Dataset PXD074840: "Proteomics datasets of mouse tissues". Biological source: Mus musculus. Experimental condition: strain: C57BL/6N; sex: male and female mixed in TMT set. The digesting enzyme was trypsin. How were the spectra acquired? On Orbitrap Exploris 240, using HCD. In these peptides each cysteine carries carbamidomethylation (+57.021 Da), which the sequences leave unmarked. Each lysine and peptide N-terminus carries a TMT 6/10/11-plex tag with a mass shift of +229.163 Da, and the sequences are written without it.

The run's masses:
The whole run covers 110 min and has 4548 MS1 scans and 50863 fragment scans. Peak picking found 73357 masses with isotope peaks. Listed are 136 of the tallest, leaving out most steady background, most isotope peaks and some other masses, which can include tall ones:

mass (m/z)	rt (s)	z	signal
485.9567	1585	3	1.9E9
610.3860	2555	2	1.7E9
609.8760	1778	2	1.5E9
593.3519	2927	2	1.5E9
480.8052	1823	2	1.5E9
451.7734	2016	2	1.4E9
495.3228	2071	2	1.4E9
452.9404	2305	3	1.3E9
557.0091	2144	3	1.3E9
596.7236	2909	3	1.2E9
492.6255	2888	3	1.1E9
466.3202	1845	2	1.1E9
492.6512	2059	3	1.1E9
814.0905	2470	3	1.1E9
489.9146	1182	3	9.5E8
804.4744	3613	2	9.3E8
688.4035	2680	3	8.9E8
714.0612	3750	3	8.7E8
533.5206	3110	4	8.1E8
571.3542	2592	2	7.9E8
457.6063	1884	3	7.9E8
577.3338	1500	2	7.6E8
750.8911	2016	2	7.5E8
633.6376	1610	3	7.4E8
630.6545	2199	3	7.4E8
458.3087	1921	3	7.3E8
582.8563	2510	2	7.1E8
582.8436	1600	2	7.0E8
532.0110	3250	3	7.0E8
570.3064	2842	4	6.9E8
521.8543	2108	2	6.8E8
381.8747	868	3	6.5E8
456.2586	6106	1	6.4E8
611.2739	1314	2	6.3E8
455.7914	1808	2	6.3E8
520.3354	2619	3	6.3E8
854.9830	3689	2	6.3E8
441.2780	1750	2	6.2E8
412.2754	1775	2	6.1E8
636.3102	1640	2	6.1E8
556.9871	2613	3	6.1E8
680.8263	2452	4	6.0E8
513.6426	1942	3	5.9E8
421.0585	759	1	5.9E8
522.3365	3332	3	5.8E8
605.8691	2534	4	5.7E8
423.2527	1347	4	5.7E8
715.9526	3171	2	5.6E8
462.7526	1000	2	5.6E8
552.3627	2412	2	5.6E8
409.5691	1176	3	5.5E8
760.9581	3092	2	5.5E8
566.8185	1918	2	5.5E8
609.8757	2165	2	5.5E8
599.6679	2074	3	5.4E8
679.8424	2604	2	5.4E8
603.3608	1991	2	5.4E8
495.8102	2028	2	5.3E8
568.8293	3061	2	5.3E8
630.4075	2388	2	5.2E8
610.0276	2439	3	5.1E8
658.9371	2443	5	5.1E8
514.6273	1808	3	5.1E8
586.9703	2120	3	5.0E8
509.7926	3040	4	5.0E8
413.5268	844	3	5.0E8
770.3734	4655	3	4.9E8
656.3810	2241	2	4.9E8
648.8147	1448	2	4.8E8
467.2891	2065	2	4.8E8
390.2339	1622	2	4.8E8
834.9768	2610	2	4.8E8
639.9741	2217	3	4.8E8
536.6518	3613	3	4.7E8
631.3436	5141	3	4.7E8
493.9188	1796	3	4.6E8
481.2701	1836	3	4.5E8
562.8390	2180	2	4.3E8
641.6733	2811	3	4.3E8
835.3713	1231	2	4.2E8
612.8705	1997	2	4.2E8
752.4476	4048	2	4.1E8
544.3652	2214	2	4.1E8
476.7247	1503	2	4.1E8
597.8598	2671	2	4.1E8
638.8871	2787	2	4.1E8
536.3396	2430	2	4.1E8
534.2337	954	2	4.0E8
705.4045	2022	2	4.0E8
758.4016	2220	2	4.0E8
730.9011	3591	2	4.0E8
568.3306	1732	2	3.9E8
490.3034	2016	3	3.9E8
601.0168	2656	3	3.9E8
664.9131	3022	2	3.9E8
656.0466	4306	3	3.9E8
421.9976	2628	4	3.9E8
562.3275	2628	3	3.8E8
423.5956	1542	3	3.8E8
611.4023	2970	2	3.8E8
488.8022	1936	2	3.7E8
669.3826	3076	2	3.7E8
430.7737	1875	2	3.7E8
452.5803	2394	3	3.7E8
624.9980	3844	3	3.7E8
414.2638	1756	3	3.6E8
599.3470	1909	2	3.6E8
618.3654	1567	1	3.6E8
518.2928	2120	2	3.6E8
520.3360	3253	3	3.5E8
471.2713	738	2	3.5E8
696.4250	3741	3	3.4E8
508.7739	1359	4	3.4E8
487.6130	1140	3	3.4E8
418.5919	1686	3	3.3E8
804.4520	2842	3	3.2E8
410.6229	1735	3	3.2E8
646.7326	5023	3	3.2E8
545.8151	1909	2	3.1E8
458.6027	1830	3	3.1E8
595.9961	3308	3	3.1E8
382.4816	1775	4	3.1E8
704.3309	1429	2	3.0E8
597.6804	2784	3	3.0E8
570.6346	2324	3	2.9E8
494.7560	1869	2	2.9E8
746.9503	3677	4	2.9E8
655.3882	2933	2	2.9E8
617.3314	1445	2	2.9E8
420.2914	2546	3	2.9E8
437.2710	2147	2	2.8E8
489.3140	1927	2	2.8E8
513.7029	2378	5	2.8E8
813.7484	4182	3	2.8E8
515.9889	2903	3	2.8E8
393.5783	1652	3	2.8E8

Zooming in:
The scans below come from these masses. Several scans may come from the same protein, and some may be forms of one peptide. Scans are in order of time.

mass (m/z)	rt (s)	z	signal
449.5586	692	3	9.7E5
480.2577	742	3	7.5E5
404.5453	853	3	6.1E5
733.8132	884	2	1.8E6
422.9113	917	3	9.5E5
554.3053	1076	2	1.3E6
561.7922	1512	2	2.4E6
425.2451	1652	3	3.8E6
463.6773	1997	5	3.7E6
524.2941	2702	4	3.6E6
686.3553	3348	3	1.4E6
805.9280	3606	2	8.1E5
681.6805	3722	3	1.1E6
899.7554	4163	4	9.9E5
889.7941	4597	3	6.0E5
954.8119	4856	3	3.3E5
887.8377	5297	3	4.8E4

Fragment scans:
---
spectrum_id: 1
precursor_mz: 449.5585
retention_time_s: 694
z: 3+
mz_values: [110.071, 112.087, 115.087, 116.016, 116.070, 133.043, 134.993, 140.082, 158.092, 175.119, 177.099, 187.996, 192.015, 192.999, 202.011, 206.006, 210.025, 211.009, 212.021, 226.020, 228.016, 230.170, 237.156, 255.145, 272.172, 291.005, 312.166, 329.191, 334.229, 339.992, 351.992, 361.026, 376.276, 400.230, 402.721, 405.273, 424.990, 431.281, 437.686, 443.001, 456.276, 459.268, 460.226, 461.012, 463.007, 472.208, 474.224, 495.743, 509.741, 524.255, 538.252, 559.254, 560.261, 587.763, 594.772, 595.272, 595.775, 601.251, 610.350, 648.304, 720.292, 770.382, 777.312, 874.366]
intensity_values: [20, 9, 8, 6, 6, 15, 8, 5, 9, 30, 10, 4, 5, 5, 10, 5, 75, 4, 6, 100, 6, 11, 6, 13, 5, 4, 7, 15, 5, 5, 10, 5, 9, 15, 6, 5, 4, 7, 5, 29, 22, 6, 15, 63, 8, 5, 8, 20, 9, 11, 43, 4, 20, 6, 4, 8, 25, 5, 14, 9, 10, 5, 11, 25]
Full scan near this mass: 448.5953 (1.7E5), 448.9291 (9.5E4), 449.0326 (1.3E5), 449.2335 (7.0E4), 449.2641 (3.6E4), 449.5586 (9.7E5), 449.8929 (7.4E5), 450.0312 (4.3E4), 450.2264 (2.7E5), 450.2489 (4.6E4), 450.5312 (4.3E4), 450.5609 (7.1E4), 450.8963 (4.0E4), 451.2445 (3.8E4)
Candidates, best first: {"SRPGCCAGPR": 0.99}
Ion assignments: y1 at 175.119 | y2 at 272.172 | y3 at 329.191 | y4 at 400.230 | y5 at 560.261 | y6 at 720.292 | y7 at 777.312 | y8 at 874.366 | y8^2 at 437.686 | b2^2 at 237.156 | b6^2 at 474.224 | b7^2 at 509.741 | b8^2 at 538.252 | y1-17 at 158.092 | y2-17 at 255.145 | y3-17 at 312.166 | b2-17 at 456.276 | b4-17 at 610.350 | b5-17 at 770.382 | immonium R-17 at 112.087 | immonium C(cam) at 133.043 | cleaved tag at 230.170

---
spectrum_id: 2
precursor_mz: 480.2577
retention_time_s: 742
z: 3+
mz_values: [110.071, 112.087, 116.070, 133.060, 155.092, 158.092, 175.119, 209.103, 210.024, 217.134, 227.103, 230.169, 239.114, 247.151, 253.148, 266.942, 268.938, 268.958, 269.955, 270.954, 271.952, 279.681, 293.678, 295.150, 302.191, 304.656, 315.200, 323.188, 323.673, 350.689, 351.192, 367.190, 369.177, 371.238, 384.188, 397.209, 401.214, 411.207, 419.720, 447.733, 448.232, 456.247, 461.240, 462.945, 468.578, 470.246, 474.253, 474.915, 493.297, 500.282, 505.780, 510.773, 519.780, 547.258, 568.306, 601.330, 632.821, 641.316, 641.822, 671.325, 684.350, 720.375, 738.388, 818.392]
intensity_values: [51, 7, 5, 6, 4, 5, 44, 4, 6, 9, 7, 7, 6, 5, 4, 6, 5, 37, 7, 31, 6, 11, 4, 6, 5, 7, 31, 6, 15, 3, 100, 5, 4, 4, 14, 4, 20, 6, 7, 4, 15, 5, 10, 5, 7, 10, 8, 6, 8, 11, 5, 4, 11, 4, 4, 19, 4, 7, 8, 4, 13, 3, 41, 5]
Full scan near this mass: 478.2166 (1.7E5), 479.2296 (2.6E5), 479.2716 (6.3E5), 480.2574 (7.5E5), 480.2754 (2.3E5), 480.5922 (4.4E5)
Candidates, best first: {"AREDHTVPER": 0.99}
Ion assignments: y1 at 175.119 | y3 at 401.214 | y4 at 500.282 | y5 at 601.330 | y6 at 738.388 | b3^2 at 293.678 | b4^2 at 351.192 | b5^2 at 419.720 | b6^2 at 470.246 | b7^2 at 519.780 | b8^2 at 568.306 | b9^2 at 632.821 | y1-17 at 158.092 | y3-17 at 384.188 | y6-18 at 720.375 | b4-17 at 684.350 | b5-17^2 at 411.207 | b6-18^2 at 461.240 | b7-18^2 at 510.773 | p-18^3 at 474.253 | int. PE at 227.103 | int. HT at 239.114 | immonium H at 110.071 | immonium R-17 at 112.087 | cleaved tag at 230.169

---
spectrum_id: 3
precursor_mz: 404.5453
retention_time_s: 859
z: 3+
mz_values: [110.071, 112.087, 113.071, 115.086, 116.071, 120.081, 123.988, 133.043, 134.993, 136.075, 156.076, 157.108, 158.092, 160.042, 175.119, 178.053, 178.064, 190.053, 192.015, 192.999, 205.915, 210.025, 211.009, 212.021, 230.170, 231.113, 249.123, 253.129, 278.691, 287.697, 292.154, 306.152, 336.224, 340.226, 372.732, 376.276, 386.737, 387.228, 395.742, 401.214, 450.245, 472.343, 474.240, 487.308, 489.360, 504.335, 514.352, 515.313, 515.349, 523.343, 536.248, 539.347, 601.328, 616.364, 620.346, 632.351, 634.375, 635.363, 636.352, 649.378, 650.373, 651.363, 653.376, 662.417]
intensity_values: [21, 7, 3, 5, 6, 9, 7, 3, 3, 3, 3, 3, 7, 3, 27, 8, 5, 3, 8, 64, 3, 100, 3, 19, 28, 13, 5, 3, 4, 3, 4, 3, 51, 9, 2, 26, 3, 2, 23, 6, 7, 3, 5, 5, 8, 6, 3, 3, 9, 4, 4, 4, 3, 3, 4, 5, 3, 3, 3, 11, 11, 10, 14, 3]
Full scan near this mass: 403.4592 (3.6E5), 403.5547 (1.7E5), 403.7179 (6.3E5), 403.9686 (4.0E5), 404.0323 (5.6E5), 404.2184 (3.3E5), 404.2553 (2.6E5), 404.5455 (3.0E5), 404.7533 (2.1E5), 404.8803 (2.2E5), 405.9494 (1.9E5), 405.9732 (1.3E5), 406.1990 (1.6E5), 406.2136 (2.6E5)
Relative to scan 2, the neutral mass is about 227.14 Da lighter. Shared peaks include scan 2's y1, y3 and y5. Shifted by that mass, divided by the ion's charge: scan 2's b5^2 to 306.152 (b3^2 here).
Candidates, best first: {"EDHTVPER": 0.90}
Ion assignments: y1 at 175.119 | y3 at 401.214 | y5 at 601.328 | b2 at 474.240 | b3^2 at 306.152 | y1-18 at 157.108 | y1-17 at 158.092 | immonium H at 110.071 | immonium R-17 at 112.087 | cleaved tag at 230.170

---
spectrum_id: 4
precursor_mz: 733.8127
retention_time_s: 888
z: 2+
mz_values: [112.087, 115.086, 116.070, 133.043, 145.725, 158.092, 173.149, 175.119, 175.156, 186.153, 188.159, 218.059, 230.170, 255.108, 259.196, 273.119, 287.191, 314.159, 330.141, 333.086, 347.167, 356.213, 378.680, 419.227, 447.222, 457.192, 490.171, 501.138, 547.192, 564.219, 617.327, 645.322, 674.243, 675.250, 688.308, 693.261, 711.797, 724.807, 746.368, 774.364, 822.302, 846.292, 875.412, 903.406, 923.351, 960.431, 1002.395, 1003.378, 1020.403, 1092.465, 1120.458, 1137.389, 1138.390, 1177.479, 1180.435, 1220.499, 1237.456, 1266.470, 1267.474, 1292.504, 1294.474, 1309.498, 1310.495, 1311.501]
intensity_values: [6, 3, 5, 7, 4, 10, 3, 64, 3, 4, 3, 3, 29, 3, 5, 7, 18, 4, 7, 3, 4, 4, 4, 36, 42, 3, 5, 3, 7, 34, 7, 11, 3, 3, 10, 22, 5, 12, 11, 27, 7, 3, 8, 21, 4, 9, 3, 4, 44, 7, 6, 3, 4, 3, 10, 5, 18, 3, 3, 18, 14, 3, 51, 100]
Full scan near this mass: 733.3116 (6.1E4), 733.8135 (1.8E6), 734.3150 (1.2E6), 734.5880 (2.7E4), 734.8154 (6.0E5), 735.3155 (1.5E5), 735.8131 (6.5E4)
Candidates, best first: {"GCPTEEGCGDR": 0.99}
Ion assignments: y1 at 175.119 | y3 at 347.167 | y5 at 564.219 | y6 at 693.261 | y7 at 822.302 | y8 at 923.351 | y9 at 1020.403 | y10 at 1180.435 | b1 at 287.191 | b2 at 447.222 | b4 at 645.322 | b5 at 774.364 | b6 at 903.406 | b7 at 960.431 | b8 at 1120.458 | b9 at 1177.479 | b10 at 1292.504 | y1-17 at 158.092 | y2-17 at 273.119 | y3-17 at 330.141 | y4-17 at 490.171 | y5-17 at 547.192 | y6-18 at 675.250 | y9-18 at 1002.395 | y9-17 at 1003.378 | a1 at 259.196 | a2 at 419.227 | a4 at 617.327 | a5 at 746.368 | a6 at 875.412 | a8 at 1092.465 | p-18^2 at 724.807 | int. GC at 218.059 | int. CGD at 333.086 | int. PTEE at 457.192 | int. PTEEGC at 674.243 | immonium R-17 at 112.087 | immonium C(cam) at 133.043 | cleaved tag at 230.170

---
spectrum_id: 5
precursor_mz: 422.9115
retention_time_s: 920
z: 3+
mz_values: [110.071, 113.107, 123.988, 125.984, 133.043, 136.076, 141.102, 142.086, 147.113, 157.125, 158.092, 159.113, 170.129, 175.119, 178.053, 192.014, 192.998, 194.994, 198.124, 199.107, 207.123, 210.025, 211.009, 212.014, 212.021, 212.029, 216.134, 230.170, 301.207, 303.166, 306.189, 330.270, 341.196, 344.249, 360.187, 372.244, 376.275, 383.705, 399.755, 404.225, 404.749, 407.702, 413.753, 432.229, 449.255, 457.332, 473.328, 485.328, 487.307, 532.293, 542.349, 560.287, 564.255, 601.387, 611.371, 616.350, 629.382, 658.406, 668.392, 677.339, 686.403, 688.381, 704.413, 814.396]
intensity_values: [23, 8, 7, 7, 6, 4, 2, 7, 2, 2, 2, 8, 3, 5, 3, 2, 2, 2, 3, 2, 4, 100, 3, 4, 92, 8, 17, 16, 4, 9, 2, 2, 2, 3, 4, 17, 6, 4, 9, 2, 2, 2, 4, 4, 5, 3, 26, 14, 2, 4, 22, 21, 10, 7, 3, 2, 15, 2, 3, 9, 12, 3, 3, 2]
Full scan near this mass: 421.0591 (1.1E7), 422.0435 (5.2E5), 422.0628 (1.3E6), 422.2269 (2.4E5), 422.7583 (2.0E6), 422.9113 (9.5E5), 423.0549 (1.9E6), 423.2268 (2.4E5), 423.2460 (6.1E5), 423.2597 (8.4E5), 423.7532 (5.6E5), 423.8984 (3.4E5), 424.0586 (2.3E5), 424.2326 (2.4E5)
Candidates, best first: {"DSQPHPK": 0.90}
Ion assignments: y1 at 376.275 | y2 at 473.328 | b2 at 432.229 | b3 at 560.287 | a3 at 532.293 | immonium H at 110.071 | cleaved tag at 230.170

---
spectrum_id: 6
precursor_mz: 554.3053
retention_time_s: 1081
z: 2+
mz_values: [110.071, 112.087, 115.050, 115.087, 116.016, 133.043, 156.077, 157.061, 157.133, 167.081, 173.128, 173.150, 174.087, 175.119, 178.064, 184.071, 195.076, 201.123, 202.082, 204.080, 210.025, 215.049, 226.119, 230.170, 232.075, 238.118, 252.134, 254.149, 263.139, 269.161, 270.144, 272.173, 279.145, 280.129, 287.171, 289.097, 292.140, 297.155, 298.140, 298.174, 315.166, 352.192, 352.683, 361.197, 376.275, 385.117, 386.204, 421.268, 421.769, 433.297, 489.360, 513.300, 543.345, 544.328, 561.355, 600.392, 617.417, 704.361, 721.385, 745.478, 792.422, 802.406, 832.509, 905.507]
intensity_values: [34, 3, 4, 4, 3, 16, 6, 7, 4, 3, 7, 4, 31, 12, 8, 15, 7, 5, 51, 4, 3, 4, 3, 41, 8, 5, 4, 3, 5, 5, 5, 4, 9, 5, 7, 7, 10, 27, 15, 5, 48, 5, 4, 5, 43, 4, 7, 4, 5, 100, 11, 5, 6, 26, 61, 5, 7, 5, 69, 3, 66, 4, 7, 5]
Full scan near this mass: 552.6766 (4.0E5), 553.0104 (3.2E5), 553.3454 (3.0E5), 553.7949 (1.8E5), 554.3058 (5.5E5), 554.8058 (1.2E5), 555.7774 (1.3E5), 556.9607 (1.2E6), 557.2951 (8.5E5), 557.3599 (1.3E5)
Candidates, best first: unknown

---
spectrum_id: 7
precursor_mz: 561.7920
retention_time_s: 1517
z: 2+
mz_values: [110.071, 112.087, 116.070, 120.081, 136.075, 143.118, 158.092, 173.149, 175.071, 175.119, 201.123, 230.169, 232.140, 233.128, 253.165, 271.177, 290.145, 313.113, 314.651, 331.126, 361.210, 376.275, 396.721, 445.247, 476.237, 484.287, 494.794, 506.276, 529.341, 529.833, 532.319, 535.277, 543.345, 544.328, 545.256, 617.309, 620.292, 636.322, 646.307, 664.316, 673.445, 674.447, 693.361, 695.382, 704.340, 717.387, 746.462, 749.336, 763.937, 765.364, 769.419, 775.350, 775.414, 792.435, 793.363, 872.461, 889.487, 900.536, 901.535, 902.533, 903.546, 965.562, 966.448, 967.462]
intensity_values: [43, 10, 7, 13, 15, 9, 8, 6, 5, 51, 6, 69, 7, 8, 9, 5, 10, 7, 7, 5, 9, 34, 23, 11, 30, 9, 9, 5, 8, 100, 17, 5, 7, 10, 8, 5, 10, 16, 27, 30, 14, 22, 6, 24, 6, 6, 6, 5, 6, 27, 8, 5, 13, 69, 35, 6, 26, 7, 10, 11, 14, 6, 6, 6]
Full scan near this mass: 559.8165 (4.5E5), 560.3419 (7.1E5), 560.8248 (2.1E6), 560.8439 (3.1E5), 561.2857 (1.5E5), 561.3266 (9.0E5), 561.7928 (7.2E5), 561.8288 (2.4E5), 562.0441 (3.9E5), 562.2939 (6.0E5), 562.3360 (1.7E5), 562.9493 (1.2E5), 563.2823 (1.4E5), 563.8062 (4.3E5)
Candidates, best first: none found

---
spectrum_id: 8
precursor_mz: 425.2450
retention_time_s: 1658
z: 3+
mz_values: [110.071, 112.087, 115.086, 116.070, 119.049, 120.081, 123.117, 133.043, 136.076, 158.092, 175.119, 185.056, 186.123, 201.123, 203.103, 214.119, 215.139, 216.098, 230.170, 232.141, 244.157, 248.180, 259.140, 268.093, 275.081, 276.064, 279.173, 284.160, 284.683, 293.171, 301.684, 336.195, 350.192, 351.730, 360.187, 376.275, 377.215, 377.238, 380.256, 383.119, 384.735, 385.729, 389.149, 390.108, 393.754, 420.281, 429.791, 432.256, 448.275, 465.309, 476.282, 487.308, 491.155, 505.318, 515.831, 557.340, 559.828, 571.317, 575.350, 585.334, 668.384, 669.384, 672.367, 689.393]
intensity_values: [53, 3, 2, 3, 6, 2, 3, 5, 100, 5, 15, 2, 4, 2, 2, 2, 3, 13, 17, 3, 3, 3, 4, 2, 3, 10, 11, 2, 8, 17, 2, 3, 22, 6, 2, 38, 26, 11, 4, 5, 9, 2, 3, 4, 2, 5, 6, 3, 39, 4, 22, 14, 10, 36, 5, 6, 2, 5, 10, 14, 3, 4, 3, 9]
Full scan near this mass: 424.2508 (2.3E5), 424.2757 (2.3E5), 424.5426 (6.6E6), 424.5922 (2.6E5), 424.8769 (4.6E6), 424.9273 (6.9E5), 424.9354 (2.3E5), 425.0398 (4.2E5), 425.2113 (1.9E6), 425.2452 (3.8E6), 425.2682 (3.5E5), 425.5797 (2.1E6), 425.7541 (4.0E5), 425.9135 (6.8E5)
Candidates, best first: {"FAHNVVTTR": 0.99}
Ion assignments: y1 at 175.119 | y3 at 377.215 | y4 at 476.282 | y5 at 575.350 | y6 at 689.393 | b1 at 377.238 | b2 at 448.275 | b3 at 585.334 | b3^2 at 293.171 | b4^2 at 350.192 | y1-17 at 158.092 | y2-17 at 259.140 | y3-17 at 360.187 | y5-18^2 at 279.173 | y6-17 at 672.367 | y6-18^2 at 336.195 | a2 at 420.281 | a3 at 557.340 | int. NV-28 at 186.123 | int. VT at 201.123 | int. TT at 203.103 | int. NV at 214.119 | immonium H at 110.071 | immonium R-17 at 112.087 | immonium F at 120.081 | cleaved tag at 230.170

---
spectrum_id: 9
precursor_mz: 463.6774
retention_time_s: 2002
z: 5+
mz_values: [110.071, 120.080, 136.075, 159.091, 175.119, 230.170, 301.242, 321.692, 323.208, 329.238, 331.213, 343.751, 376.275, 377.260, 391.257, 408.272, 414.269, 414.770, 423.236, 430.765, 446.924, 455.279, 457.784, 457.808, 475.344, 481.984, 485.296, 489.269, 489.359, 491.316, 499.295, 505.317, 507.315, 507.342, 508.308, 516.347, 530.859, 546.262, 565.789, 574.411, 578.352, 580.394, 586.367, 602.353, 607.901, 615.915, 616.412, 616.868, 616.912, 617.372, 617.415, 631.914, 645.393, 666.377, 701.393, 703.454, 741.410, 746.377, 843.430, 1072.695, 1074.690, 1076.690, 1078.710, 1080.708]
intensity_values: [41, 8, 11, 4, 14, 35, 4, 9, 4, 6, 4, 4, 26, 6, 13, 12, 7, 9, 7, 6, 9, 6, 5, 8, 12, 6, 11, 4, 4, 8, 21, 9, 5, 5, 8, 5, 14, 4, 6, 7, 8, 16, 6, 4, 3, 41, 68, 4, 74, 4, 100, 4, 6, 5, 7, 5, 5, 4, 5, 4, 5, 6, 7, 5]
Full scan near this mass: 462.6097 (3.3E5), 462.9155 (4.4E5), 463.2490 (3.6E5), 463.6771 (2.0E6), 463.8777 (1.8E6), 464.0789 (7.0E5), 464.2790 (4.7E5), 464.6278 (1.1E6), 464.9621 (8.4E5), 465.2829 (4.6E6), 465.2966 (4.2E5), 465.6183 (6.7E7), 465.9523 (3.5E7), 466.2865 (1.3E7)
Candidates, best first: {"KGHVSFKPSLDQQR": 0.90}
Ion assignments: y1 at 175.119 | y4 at 546.262 | y6 at 746.377 | y7 at 843.430 | b3^2 at 391.257 | b5^3 at 323.208 | b7^3 at 491.316 | immonium H at 110.071 | immonium F at 120.080 | cleaved tag at 230.170

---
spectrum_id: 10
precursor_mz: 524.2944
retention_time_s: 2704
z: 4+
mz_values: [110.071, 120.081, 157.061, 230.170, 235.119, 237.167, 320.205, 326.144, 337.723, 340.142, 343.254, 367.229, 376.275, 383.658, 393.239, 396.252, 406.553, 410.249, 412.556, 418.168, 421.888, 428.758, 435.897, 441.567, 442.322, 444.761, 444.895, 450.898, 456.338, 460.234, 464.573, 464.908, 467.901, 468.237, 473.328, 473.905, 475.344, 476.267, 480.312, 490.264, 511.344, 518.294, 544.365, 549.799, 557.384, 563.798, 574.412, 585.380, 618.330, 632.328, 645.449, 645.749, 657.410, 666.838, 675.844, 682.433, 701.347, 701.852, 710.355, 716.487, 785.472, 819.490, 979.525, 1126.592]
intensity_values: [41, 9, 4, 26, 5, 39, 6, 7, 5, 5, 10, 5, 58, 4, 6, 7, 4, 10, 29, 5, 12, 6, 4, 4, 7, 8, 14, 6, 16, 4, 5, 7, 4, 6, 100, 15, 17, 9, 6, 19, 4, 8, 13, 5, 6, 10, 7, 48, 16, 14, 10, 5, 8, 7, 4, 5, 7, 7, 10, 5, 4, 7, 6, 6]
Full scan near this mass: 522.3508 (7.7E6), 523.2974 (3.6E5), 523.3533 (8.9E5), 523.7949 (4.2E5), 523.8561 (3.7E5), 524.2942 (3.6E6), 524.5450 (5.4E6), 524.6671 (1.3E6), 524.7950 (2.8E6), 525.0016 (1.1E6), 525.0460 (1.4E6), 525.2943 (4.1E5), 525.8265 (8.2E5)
Candidates, best first: {"LLEPHCFHSSLAPK": 0.99}
Ion assignments: y1 at 376.275 | y2 at 473.328 | y2^2 at 237.167 | y3 at 544.365 | b1 at 343.254 | b2 at 456.338 | b3 at 585.380 | b4 at 682.433 | b5 at 819.490 | b5^2 at 410.249 | b6 at 979.525 | b6^2 at 490.264 | b7 at 1126.592 | b7^2 at 563.798 | b8^2 at 632.328 | b8^3 at 421.888 | b9^2 at 675.844 | b9^3 at 450.898 | b9-18^2 at 666.838 | b10-18^2 at 710.355 | a3 at 557.384 | int. PH at 235.119 | immonium H at 110.071 | immonium F at 120.081 | cleaved tag at 230.170

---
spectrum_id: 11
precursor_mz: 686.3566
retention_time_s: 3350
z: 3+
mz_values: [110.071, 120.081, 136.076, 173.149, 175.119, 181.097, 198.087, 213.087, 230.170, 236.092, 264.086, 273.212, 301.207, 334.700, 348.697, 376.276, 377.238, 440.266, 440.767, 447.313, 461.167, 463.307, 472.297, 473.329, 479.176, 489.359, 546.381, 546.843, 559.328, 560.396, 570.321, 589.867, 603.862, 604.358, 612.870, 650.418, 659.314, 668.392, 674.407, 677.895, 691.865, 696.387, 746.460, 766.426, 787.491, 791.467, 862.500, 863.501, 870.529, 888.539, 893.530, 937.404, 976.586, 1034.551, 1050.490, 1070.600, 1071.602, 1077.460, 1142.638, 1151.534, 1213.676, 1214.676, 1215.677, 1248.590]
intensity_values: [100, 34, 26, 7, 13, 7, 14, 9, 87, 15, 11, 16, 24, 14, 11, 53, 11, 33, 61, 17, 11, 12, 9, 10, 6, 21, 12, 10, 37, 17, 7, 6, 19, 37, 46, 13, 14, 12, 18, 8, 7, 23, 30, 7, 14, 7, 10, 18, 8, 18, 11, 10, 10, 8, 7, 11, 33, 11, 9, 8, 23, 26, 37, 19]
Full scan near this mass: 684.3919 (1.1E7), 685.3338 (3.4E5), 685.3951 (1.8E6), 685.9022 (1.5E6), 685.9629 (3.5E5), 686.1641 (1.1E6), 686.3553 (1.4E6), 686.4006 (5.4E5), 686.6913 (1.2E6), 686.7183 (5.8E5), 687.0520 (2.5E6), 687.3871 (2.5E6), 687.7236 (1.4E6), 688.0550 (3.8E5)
Candidates, best first: {"ELSHLPTLYDYSAYR": 0.99}
Ion assignments: y1 at 175.119 | y5 at 659.314 | y7 at 937.404 | y8 at 1050.490 | y9 at 1151.534 | y10 at 1248.590 | b2 at 472.297 | b3 at 559.328 | b4 at 696.387 | b4^2 at 348.697 | b5-18 at 791.467 | a4 at 668.392 | immonium H at 110.071 | immonium Y at 136.076 | cleaved tag at 230.170
Apparently also in the isolation window: FPSLLTHNENMVAK, charge 3, m/z 687.05; its peaks: y1 at 376.276 | y2 at 447.313 | y3 at 546.381 | b4 at 674.407 | b5 at 787.491 | b6 at 888.539 | y7 at 1034.551

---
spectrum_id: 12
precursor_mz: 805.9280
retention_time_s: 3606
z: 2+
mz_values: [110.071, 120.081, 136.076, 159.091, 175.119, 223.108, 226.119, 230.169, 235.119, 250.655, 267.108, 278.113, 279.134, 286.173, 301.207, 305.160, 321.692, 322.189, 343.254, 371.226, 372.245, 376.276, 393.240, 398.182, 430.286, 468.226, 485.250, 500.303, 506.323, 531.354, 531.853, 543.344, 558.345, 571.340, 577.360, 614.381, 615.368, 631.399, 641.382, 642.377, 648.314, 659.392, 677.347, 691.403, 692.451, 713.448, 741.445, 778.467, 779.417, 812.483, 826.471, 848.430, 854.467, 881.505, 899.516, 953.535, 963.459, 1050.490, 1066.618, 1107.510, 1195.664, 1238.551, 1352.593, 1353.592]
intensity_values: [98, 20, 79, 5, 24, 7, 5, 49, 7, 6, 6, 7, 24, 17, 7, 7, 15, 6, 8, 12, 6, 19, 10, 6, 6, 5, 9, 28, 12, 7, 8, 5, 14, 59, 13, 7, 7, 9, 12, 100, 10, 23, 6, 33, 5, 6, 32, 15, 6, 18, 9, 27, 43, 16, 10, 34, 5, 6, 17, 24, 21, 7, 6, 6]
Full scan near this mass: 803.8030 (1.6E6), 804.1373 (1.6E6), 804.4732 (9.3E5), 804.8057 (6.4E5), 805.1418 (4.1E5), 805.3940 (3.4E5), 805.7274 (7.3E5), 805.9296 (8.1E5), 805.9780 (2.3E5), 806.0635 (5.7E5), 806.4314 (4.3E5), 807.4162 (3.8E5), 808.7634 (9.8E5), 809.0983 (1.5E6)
Candidates, best first: {"YIANYVLEHPY": 0.99}
Ion assignments: y2 at 279.134 | b1 at 393.240 | b2 at 506.323 | b3 at 577.360 | b4 at 691.403 | b5 at 854.467 | b6 at 953.535 | b7 at 1066.618 | b8 at 1195.664 | y3-18 at 398.182 | a5 at 826.471 | immonium H at 110.071 | immonium Y at 136.076 | cleaved tag at 230.169
Apparently also in the isolation window: AAQAAVASYNMGSDSLYYFR, charge 3, m/z 805.39; its peaks: y1 at 175.119 | y2 at 322.189 | b2 at 372.245 | y3 at 485.250 | b3 at 500.303 | b4 at 571.340 | b5 at 642.377 | y4 at 648.314 | b7 at 812.483 | y6 at 848.430 | b8 at 899.516 | y7 at 963.459 | y8 at 1050.490

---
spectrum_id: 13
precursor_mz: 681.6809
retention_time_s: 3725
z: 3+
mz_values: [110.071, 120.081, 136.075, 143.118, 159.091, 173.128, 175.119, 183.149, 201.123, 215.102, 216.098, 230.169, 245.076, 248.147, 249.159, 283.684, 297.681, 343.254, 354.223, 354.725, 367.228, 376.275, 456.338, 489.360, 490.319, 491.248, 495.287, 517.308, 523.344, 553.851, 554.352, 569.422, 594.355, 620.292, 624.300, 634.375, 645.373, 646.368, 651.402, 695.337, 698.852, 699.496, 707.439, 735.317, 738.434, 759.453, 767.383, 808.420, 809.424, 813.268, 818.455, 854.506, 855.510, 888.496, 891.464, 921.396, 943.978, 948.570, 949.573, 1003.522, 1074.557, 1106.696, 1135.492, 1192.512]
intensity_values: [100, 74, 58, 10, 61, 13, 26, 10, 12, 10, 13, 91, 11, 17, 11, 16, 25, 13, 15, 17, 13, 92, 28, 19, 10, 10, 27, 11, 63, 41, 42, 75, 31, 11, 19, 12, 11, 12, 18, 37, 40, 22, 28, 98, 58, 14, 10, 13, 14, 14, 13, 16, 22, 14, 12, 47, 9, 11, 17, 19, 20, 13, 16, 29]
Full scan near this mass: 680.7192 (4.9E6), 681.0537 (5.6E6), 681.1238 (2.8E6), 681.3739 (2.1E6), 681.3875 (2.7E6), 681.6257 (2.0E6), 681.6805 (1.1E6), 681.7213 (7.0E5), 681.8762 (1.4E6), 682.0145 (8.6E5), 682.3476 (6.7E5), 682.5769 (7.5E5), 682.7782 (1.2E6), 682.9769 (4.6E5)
Candidates, best first: {"TCEDWVDGISQFK": 0.99}
Ion assignments: y1 at 376.275 | y2 at 523.344 | y3 at 651.402 | y4 at 738.434 | b2 at 491.248 | b3 at 620.292 | b4 at 735.317 | b5 at 921.396 | b7 at 1135.492 | b8 at 1192.512 | y3-17 at 634.375 | immonium F at 120.081 | immonium W at 159.091 | cleaved tag at 230.169
Apparently also in the isolation window: HQVLFIADEIQTGLAR, charge 3, m/z 680.72; its peaks: y1 at 175.119 | b2 at 495.287 | y5 at 517.308 | b3 at 594.355 | b4 at 707.439 | b5 at 854.506

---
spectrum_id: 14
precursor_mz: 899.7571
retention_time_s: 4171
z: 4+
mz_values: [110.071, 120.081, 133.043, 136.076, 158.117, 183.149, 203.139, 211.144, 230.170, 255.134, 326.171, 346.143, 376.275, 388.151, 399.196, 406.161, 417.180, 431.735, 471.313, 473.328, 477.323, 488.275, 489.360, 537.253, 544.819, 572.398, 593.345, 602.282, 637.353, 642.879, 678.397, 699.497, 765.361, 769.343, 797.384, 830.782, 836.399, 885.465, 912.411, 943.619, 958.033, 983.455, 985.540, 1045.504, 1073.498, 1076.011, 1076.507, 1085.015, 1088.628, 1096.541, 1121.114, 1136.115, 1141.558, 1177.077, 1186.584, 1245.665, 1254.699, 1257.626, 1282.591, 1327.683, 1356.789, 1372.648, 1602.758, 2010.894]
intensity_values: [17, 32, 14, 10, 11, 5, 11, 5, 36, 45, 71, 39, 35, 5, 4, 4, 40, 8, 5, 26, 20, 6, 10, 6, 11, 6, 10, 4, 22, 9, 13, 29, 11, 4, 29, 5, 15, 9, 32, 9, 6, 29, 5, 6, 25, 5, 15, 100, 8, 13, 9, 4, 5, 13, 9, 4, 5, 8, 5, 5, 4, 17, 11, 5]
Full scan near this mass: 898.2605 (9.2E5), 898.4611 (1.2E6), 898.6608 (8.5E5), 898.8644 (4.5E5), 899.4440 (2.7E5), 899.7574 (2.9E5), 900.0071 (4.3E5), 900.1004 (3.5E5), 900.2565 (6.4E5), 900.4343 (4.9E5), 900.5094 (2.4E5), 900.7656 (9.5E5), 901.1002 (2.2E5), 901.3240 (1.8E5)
Candidates, best first: {"FAREEIIPVAPEYDKSGEYPFPLIK": 0.90}
Ion assignments: y1 at 376.275 | y2 at 489.360 | y4 at 699.497 | y6 at 943.619 | y15^2 at 1121.114 | y18^2 at 1254.699 | b5^2 at 431.735 | b6^2 at 488.275 | b7 at 1088.628 | b7^2 at 544.819 | b8^2 at 593.345 | b9^2 at 642.879 | b10^2 at 678.397 | b18^2 at 1245.665 | b18^3 at 830.782 | immonium F at 120.081 | immonium Y at 136.076 | cleaved tag at 230.170

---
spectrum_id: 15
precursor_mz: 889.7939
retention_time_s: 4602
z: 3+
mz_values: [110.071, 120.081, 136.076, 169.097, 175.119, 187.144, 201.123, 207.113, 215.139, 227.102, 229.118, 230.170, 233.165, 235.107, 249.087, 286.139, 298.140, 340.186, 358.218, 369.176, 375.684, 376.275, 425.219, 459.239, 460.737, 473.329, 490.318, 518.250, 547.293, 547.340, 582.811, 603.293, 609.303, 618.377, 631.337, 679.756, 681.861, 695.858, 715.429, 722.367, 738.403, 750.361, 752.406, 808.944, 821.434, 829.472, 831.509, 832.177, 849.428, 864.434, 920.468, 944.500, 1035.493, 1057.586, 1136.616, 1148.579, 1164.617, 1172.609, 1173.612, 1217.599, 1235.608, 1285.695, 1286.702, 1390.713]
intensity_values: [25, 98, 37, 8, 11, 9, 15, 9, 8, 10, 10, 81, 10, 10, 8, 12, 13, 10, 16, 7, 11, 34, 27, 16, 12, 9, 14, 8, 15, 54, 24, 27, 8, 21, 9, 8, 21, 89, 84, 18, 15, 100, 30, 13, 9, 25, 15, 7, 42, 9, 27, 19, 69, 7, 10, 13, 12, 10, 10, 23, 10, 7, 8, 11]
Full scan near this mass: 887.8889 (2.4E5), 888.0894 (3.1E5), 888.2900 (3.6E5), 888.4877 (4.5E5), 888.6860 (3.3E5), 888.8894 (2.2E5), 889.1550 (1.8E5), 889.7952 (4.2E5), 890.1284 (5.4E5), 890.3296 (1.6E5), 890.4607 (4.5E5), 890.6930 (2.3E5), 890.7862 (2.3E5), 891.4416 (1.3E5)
Candidates, best first: {"GGDSGFVADLSFLDLDNPAGNK": 0.99}
Ion assignments: y1 at 376.275 | y2 at 490.318 | y3 at 547.340 | y4 at 618.377 | y5 at 715.429 | y5^2 at 358.218 | y6 at 829.472 | y7 at 944.500 | y8 at 1057.586 | y9 at 1172.609 | y10 at 1285.695 | b3 at 459.239 | b5 at 603.293 | b6 at 750.361 | b7 at 849.428 | b8 at 920.468 | b9 at 1035.493 | b10 at 1148.579 | b11 at 1235.608 | b11-18 at 1217.599 | a6 at 722.367 | a7 at 821.434 | int. PA at 169.097 | int. LS at 201.123 | int. SF-28 at 207.113 | int. DL at 229.118 | int. SF at 235.107 | int. VAD at 286.139 | immonium F at 120.081 | cleaved tag at 230.170 | y9 M+1 at 1173.612 | y10 M+1 at 1286.702

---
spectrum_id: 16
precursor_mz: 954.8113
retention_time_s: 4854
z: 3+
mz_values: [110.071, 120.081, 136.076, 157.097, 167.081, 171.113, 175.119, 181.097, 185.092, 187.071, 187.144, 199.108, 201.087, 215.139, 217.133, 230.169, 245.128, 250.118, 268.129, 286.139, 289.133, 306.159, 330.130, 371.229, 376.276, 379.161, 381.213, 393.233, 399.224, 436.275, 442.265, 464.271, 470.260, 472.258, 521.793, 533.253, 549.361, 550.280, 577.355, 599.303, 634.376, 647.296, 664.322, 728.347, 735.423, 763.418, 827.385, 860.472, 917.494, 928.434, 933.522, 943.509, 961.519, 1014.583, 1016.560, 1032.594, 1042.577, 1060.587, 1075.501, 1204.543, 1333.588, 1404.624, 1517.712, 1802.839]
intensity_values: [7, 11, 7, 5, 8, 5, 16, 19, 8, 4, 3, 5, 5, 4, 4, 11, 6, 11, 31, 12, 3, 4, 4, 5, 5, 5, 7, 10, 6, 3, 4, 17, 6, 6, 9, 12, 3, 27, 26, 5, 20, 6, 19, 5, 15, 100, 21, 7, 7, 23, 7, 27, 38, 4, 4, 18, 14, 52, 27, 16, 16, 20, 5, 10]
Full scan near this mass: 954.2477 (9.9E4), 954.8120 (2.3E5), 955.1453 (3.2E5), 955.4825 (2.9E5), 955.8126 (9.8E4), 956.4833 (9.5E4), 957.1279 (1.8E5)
Candidates, best first: {"YAIGEPTVPSTLAEEFTYNPFMR": 0.99}
Ion assignments: y1 at 175.119 | y2 at 306.159 | y4 at 550.280 | y5 at 664.322 | y6 at 827.385 | y7 at 928.434 | y8 at 1075.501 | y9 at 1204.543 | y10 at 1333.588 | y11 at 1404.624 | y12 at 1517.712 | y15 at 1802.839 | b1 at 393.233 | b2 at 464.271 | b3 at 577.355 | b4 at 634.376 | b5 at 763.418 | b6 at 860.472 | b7 at 961.519 | b8 at 1060.587 | y2-17 at 289.133 | y4-17 at 533.253 | y5-17 at 647.296 | b7-18 at 943.509 | b8-18 at 1042.577 | a2 at 436.275 | a3 at 549.361 | a5 at 735.423 | a7 at 933.522 | a8 at 1032.594 | int. PS-28 at 157.097 | int. PS-18 at 167.081 | int. IG at 171.113 | int. PT-18 at 181.097 | int. PS at 185.092 | int. GE at 187.071 | int. TL-28 at 187.144 | int. PT at 199.108 | int. AE at 201.087 | int. TL at 215.139 | int. PF-28 at 217.133 | int. PF at 245.128 | int. PST-18 at 268.129 | int. PST at 286.139 | int. AEE at 330.130 | int. TYN at 379.161 | int. PSTL at 399.224 | int. PSTLA at 470.260 | int. PSTLAE at 599.303 | immonium F at 120.081 | immonium Y at 136.076 | cleaved tag at 230.169

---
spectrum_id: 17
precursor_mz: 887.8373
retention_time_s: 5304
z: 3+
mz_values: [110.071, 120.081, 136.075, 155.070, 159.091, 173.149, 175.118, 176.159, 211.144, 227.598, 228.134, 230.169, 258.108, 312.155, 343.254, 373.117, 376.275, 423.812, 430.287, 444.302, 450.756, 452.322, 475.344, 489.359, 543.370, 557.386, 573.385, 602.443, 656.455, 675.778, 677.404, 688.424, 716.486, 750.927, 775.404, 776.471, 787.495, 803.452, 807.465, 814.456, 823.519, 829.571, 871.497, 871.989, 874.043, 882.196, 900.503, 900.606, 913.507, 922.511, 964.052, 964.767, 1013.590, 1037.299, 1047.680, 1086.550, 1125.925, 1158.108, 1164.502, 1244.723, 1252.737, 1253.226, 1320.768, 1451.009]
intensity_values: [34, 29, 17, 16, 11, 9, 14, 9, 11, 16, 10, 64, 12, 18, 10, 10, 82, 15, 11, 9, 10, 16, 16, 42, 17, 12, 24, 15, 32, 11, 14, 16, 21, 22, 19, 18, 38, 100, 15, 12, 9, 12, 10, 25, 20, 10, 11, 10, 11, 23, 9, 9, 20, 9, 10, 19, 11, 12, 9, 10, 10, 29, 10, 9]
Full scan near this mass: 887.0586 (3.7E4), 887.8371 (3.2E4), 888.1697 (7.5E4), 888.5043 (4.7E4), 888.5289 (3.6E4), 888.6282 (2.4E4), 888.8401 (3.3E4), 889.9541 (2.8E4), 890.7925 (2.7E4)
Candidates, best first: {"LTIMDPLQEAN[Deamidated]GTFALNLLK": 0.90}
Ion assignments: y1 at 376.275 | y2 at 489.359 | y3 at 602.443 | y4 at 716.486 | y5 at 829.571 | y6 at 900.606 | y7 at 1047.680 | y10 at 1320.768 | b1 at 343.254 | b2 at 444.302 | b3 at 557.386 | b4 at 688.424 | b5 at 803.452 | b6 at 900.503 | b7 at 1013.590 | immonium F at 120.081 | cleaved tag at 230.169

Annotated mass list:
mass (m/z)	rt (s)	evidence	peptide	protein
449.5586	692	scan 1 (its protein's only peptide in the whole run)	SRPGCCAGPR	Serpinb6a (rests on one peptide)
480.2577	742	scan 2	AREDHTVPER	Itih3
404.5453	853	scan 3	EDHTVPER	Itih3
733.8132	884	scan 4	GCPTEEGCGDR	C7
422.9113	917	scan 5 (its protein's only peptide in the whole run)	DSQPHPK	Thumpd1 (rests on one peptide)
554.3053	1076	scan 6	not assigned	-
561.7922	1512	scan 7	not assigned	-
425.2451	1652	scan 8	FAHNVVTTR	Itih3
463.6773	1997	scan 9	KGHVSFKPSLDQQR	Itih3
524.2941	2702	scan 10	LLEPHCFHSSLAPK	C7
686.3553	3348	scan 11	ELSHLPTLYDYSAYR	C7
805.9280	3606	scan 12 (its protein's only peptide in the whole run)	YIANYVLEHPY	Cpb1 (rests on one peptide)
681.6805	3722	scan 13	TCEDWVDGISQFK	Bphl
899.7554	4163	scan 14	FAREEIIPVAPEYDKSGEYPFPLIK	Acadm
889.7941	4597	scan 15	GGDSGFVADLSFLDLDNPAGNK	C7
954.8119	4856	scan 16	YAIGEPTVPSTLAEEFTYNPFMR	Hagh
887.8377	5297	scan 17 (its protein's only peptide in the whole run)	LTIMDPLQEAN[Deamidated]GTFALNLLK	Serpinb6a (rests on one peptide)

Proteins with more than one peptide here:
- Scans 1 and 17: 2 peptides of Serpin B6 (Serpinb6a, F8WIV2). These scans cover residues 6-15 and 19-38 of its 399 residues.
- Scans 2, 3, 8 and 9: 4 peptides of Inter-alpha-trypsin inhibitor heavy chain H3 (Itih3, Q61704). These scans cover residues 58-66, 221-234 and 376-385 of its 889 residues.
- Scans 4, 10, 11 and 15: 4 peptides of Complement component C7 (C7, D3YXF5). These scans cover residues 78-88, 278-292, 379-400 and 555-568 of its 845 residues.